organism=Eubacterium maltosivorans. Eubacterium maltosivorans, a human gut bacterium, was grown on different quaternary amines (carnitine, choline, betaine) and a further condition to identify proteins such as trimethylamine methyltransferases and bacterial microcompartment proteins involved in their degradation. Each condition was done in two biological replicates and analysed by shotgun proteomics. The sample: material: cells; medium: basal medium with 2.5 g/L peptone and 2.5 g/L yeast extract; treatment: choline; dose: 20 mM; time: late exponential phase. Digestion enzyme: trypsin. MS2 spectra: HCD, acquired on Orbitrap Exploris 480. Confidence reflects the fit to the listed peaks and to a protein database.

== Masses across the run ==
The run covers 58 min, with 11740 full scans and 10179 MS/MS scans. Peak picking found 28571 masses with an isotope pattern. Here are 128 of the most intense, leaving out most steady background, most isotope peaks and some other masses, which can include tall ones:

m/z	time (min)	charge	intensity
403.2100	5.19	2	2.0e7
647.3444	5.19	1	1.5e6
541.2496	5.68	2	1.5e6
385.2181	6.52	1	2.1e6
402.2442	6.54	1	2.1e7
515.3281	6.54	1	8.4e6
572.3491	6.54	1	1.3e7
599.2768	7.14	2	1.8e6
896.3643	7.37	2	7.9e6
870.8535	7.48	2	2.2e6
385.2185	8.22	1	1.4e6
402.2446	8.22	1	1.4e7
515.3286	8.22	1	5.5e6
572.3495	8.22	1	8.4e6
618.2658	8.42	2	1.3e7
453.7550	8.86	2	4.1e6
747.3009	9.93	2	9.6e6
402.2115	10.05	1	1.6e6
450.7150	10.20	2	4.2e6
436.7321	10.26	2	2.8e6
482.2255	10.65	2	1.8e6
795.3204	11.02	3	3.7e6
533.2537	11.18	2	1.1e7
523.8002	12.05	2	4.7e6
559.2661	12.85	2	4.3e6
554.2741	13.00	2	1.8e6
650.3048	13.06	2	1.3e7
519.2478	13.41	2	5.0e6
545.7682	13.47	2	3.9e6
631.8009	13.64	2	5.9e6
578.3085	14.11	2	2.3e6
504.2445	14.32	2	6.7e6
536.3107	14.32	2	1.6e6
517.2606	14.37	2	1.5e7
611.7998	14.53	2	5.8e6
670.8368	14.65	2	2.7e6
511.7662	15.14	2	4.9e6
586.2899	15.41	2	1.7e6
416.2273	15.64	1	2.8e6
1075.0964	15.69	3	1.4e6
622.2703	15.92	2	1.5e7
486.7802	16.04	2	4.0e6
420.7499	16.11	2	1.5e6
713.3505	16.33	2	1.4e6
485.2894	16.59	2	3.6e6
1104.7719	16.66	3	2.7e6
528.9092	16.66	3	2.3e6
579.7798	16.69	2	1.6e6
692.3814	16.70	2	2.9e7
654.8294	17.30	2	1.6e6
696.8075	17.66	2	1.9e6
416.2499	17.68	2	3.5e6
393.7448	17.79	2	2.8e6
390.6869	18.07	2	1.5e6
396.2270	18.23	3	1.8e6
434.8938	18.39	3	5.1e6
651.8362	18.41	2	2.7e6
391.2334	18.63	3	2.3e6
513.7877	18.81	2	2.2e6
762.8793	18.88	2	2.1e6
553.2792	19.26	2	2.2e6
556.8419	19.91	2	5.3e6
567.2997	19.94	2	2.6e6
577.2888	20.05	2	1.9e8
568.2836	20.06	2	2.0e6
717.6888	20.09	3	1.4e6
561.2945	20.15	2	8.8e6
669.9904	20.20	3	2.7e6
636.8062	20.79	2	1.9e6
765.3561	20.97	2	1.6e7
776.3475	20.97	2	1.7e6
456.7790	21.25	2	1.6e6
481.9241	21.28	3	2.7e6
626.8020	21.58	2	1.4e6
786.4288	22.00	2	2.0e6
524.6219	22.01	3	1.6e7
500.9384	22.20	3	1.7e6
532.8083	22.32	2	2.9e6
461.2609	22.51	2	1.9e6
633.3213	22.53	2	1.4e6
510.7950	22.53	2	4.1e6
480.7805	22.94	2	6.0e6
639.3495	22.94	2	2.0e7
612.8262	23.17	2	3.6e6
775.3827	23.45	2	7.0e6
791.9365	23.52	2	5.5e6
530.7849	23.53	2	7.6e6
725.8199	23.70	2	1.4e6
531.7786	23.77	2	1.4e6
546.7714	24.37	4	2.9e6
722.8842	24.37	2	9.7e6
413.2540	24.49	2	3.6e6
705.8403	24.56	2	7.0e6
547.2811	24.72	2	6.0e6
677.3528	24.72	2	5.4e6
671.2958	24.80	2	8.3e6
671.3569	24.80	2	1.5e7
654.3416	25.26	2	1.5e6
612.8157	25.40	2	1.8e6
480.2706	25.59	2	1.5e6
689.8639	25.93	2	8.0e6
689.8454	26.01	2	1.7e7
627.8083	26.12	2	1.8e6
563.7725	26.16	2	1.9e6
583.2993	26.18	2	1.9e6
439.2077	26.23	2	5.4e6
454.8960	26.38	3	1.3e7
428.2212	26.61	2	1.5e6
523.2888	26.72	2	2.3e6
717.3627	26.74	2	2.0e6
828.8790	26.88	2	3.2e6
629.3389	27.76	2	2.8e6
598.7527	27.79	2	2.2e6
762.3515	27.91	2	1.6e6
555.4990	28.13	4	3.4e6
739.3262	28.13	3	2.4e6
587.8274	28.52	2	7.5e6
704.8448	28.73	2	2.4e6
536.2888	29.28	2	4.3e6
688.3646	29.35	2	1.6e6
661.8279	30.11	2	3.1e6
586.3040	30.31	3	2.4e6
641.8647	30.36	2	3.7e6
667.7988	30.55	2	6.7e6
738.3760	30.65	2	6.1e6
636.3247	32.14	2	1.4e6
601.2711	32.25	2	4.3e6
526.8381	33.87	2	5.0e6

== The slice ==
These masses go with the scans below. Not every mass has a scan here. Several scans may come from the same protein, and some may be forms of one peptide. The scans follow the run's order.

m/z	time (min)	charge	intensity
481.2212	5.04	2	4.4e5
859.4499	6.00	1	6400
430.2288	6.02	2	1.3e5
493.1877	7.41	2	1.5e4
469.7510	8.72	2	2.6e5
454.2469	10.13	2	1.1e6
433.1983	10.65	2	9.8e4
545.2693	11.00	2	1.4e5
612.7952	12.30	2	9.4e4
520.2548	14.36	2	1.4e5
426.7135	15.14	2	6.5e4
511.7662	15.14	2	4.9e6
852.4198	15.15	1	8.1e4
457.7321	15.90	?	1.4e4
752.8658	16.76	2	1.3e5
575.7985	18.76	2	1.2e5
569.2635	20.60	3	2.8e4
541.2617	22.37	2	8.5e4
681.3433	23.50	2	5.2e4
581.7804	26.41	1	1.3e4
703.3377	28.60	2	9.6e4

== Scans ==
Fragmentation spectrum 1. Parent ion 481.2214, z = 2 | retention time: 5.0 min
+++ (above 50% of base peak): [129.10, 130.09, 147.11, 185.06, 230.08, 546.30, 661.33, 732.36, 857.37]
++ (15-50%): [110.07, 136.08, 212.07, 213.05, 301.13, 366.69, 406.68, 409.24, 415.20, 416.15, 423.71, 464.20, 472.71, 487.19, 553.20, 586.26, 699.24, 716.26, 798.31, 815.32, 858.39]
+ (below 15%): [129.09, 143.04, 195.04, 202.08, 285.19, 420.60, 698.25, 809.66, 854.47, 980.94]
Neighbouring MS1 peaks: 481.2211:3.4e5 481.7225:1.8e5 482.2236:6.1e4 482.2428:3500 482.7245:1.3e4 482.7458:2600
ID: DNADHYVK, 99%
Protein: Pyruvate:ferredoxin oxidoreductase (nifJ, A0A4P9C5U9)
Identified fragments:
imm. H	110.07
y1-H2O+	129.10
y1-NH3+	130.09
imm. Y	136.08
y1+	147.11
a2+	202.08
b2-H2O+	212.07
b2-NH3+	213.05
b2+	230.08
internal HY	301.13
y6++	366.69
y3+	409.24
y7-NH3++	415.20
internal DHY	416.15
y7++	423.71
precursor-NH3++	472.71
internal ADHY	487.19
y4+	546.30
b5+	553.20
y5+	661.33
b6-H2O+	698.25
b6-NH3+	699.24
b6+	716.26
y6+	732.36
b7-NH3+	798.31
b7+	815.32

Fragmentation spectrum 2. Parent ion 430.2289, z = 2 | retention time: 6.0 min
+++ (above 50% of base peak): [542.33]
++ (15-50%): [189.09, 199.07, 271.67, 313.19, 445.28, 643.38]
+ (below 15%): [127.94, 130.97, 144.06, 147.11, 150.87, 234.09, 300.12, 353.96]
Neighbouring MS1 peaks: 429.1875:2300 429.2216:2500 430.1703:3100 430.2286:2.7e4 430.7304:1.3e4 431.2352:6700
ID: DTTPGQIK, 98%
Protein: Pyruvate:ferredoxin oxidoreductase (nifJ, A0A4P9C5U9)
Identified fragments:
y1+	147.11
a2+	189.09
b2-H2O+	199.07
y5++	271.67
b3-H2O+	300.12
y6-H2O++	313.19
y4+	445.28
y5+	542.33
y6+	643.38

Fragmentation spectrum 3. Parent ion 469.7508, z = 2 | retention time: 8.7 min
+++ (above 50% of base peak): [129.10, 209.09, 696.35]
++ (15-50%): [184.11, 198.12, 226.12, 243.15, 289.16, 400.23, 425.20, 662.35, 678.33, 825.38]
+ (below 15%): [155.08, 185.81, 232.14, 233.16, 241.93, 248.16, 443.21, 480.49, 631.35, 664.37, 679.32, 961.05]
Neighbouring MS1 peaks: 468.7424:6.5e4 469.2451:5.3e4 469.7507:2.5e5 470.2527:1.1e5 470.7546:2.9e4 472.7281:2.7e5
ID: no confident match

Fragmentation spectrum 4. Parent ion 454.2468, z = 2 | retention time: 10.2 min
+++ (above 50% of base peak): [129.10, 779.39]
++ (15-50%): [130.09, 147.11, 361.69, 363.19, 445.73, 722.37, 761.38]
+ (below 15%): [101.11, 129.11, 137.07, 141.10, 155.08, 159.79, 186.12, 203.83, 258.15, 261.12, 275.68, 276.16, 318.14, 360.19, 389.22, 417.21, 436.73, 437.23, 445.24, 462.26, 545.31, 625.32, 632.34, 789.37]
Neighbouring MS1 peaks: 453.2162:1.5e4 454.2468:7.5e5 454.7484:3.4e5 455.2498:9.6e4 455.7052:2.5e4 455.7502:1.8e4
ID: KGPYVSEK, 99%
Protein: Small ribosomal subunit protein uS19 (rpsS, A0A4P9CAB9)
Identified fragments:
a1+	101.11
y1-H2O+	129.10
y1-NH3+	130.09
y1+	147.11
internal GP	155.08
b2+	186.12
y2-H2O+	258.15
internal PY	261.12
y2+	276.16
internal GPY	318.14
internal PYV	360.19
y6++	361.69
y3+	363.19
internal GPYV	417.21
precursor-H2O++	445.24
precursor-NH3++	445.73
y4+	462.26
b5+	545.31
y5+	625.32
b6+	632.34
y6+	722.37
b7+	761.38
y7+	779.39

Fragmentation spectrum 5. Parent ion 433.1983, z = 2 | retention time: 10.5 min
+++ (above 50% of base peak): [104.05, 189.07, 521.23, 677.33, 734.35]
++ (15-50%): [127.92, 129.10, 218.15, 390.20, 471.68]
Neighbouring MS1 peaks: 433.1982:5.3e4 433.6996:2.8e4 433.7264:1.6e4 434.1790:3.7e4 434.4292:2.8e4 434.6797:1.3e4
ID: MGGVMGDAK, 99%
Protein: Trimethylamine methyltransferase (CPZ25_014370, A0A4P9CC87)
Identified fragments:
imm. M	104.05
y1-H2O+	129.10
b2+	189.07
y2+	218.15
y4+	390.20
y5+	521.23
y7+	677.33
y8+	734.35

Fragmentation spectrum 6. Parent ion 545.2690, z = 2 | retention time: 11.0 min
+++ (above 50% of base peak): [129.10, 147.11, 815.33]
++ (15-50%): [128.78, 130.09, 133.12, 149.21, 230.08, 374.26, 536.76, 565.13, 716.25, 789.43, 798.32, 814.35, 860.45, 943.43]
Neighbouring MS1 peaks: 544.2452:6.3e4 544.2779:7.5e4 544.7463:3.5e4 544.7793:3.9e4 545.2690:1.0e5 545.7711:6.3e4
Against scan 1, the neutral mass is about 128.10 Da heavier. Recurring here: that scan's b2+, b6+, b7+ and y1+. Moved by the same mass: that scan's y5+ to 789.43 (y6+ here), y6+ to 860.45 (y7+ here).
ID: DNADHYVKK, 99%
Protein: Pyruvate:ferredoxin oxidoreductase (nifJ, A0A4P9C5U9)
Identified fragments:
y1-H2O+	129.10
y1-NH3+	130.09
y1+	147.11
b2+	230.08
precursor-NH3++	536.76
b6+	716.25
y6+	789.43
b7-NH3+	798.32
b7+	815.33
y7+	860.45
b8+	943.43

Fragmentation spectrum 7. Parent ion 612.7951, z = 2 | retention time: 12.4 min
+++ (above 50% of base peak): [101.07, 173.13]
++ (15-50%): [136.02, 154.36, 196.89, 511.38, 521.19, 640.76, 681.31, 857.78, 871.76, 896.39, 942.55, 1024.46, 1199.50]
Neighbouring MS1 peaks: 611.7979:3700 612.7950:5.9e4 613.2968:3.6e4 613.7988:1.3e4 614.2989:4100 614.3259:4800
ID: SLQSQSFNEGK, 90%
Protein: Uroporphyrinogen decarboxylase (URO-D) domain-containing protein (CPZ25_017860, A0A4P9CBX7)
Identified fragments:
imm. Q	101.07
a2+	173.13
y6+	681.31
y8+	896.39
y9+	1024.46

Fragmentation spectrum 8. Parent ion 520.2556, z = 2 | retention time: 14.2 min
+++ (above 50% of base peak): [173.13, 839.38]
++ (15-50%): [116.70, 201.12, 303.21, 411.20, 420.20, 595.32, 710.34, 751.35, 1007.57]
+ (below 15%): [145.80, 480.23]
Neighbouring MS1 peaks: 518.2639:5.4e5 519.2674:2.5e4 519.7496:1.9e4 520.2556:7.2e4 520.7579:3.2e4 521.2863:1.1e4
ID: SIEDYEKR, 99%
Protein: Alpha-1,4 glucan phosphorylase (CPZ25_008415, A0A4P9C7E7)
Identified fragments:
a2+	173.13
b2+	201.12
y2+	303.21
y6-H2O++	411.20
y6++	420.20
y4+	595.32
y5+	710.34
y6+	839.38

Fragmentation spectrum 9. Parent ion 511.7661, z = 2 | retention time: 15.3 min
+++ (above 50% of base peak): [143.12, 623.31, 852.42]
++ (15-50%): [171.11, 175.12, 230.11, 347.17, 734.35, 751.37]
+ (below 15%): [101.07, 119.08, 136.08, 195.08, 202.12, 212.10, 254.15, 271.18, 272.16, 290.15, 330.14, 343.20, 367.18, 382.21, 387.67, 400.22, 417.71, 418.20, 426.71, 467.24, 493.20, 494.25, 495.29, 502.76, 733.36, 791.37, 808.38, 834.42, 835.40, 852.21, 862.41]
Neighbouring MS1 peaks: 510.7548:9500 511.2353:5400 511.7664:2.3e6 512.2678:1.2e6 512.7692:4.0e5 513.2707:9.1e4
ID: AVTQLYGDR, 99%
Protein: Pyruvate:ferredoxin oxidoreductase (nifJ, A0A4P9C5U9)
Identified fragments:
imm. Q	101.07
imm. Y	136.08
a2+	143.12
b2+	171.11
y1+	175.12
internal TQ-CO	202.12
internal TQ-H2O	212.10
internal TQ	230.11
b3-H2O+	254.15
b3+	272.16
y2+	290.15
y3-NH3+	330.14
internal TQL	343.20
y3+	347.17
y6-H2O++	367.18
b4-H2O+	382.21
b4+	400.22
y7-H2O++	417.71
y7-NH3++	418.20
y7++	426.71
y4-NH3+	493.20
b5-H2O+	495.29
precursor-H2O++	502.76
y5+	623.31
y6-H2O+	733.36
y6-NH3+	734.35
y6+	751.37
y7-H2O+	834.42
y7-NH3+	835.40
y7+	852.42

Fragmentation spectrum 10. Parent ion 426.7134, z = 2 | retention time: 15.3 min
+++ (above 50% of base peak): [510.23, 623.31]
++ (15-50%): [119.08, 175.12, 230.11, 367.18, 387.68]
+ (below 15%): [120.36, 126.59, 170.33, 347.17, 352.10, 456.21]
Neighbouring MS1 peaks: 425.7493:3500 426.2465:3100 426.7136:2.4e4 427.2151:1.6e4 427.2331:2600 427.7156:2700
Relative to scan 9, this peptide measures about 170.11 Da lighter. The two peak together, so the shorter may have broken off the longer in the ion source. Recurring here: scan 9's y1+, y3+ and y5+. Moved by the same mass: that scan's b4+ to 230.11 (b2+ here).
ID: TQLYGDR, 98%
Protein: Pyruvate:ferredoxin oxidoreductase (nifJ, A0A4P9C5U9)
Identified fragments:
y1+	175.12
b2+	230.11
y3+	347.17
y6-H2O++	367.18
y4+	510.23
y5+	623.31

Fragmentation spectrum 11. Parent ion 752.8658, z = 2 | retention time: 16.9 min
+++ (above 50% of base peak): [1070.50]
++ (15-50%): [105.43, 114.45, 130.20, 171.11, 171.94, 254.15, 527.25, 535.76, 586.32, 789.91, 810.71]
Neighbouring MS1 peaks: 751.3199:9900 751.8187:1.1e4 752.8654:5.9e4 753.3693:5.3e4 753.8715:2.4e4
ID: GITYPNDGTPENVK, 60%
Protein: Uroporphyrinogen decarboxylase (URO-D) domain-containing protein (CPZ25_017860, A0A4P9CBX7), if the peptide is right
Identified fragments:
b2+	171.11
b3-H2O+	254.15
y10-NH3++	527.25
y10++	535.76
y5+	586.32
y10+	1070.50

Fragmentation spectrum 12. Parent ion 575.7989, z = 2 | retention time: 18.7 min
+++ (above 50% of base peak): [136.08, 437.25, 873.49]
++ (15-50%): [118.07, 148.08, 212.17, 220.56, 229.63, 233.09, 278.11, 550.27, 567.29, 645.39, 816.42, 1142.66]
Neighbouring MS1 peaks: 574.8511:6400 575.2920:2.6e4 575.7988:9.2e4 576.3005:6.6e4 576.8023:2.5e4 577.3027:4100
ID: YNPMLKAEGK, 60%
Protein: Pyruvate:ferredoxin oxidoreductase (nifJ, A0A4P9C5U9), if the peptide is right
Identified fragments:
imm. Y	136.08
b2+	278.11
y8++	437.25
precursor-NH3++	567.29
y6+	645.39
y8+	873.49

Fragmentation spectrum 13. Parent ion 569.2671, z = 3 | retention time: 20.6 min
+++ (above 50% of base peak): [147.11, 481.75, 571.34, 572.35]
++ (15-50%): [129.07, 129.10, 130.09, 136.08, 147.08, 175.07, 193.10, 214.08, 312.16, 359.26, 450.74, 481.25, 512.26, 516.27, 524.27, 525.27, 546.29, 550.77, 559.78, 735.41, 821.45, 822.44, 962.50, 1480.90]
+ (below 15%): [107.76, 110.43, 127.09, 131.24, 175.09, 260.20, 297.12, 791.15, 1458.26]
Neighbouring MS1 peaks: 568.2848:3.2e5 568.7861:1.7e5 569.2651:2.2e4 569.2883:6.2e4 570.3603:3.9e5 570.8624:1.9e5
ID: none found

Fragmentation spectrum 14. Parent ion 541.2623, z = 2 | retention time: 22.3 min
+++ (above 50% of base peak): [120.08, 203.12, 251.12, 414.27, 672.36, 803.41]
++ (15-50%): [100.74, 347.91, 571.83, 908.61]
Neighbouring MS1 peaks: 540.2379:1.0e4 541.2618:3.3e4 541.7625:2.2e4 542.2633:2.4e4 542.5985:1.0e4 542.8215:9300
ID: FMMGSNPGLK, 90%
Protein: Alpha-1,4 glucan phosphorylase (CPZ25_008415, A0A4P9C7E7)
Identified fragments:
imm. F	120.08
a2+	251.12
y4+	414.27
y7+	672.36
y8+	803.41

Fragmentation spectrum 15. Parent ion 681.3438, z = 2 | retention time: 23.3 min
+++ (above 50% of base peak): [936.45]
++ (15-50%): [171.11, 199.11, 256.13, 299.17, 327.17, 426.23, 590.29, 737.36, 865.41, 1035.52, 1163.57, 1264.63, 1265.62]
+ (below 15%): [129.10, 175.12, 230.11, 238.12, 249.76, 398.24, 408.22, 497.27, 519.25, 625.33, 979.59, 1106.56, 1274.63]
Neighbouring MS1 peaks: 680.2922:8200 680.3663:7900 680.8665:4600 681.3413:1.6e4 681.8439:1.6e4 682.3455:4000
ID: PTGAVAQFAASGER, 99%
Protein: Pyruvate:ferredoxin oxidoreductase (nifJ, A0A4P9C5U9)
Identified fragments:
a2+	171.11
y1+	175.12
b2+	199.11
internal TGA	230.11
b3-H2O+	238.12
b3+	256.13
a4+	299.17
b4+	327.17
a5+	398.24
b5-H2O+	408.22
b5+	426.23
b6+	497.27
y5+	519.25
y6+	590.29
b7+	625.33
y7+	737.36
y8+	865.41
y9+	936.45
y10+	1035.52
y11+	1106.56
y12+	1163.57
y13+	1264.63

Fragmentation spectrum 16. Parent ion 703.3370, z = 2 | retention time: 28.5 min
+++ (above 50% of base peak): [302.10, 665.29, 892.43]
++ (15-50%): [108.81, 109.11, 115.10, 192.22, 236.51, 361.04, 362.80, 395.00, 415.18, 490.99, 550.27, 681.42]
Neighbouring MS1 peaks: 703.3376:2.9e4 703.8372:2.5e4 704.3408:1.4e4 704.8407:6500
ID: DGELVNIDGFGNR, 90%
Protein: Lactate utilization protein (CPZ25_015360, A0A4P9CAM1)
Identified fragments:
b3+	302.10
b4+	415.18
y5+	550.27
y6+	665.29
y8+	892.43

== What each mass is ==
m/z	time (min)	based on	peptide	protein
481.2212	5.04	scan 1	DNADHYVK	nifJ
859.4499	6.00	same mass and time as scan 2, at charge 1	DTTPGQIK	nifJ
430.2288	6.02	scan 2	DTTPGQIK	nifJ
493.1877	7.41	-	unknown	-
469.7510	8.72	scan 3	unknown	-
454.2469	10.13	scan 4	KGPYVSEK	rpsS
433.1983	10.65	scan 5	MGGVMGDAK	Trimethylamine methyltransferase (A0A4P9CC87)
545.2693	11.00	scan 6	DNADHYVKK	nifJ
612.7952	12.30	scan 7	SLQSQSFNEGK	Uroporphyrinogen decarboxylase (URO-D) domain-containing protein (A0A4P9CBX7)
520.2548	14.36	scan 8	SIEDYEKR	Alpha-1,4 glucan phosphorylase (A0A4P9C7E7)
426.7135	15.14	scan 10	TQLYGDR	nifJ
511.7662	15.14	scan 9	AVTQLYGDR	nifJ
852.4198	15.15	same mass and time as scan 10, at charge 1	TQLYGDR	nifJ
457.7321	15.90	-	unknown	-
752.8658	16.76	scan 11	GITYPNDGTPENVK (uncertain)	Uroporphyrinogen decarboxylase (URO-D) domain-containing protein (A0A4P9CBX7), if the peptide is right
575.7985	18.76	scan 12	YNPMLKAEGK (uncertain)	nifJ, if the peptide is right
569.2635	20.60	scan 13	unknown	-
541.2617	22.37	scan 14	FMMGSNPGLK	Alpha-1,4 glucan phosphorylase (A0A4P9C7E7)
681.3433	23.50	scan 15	PTGAVAQFAASGER	nifJ
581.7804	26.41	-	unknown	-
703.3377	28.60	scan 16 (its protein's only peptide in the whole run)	DGELVNIDGFGNR	Lactate utilization protein (A0A4P9CAM1) (rests on one peptide)

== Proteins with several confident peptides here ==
- Scans 1, 2, 6, 9, 10 and 15: 6 peptides of Pyruvate:ferredoxin oxidoreductase (nifJ, A0A4P9C5U9). These scans cover residues 368-375, 824-832, 953-961 and 1012-1025 of its 1178 residues. Scan 12 may belong here too.
- Scans 8 and 14: 2 peptides of Alpha-1,4 glucan phosphorylase (CPZ25_008415, A0A4P9C7E7). These scans cover residues 476-485 and 803-810 of its 815 residues.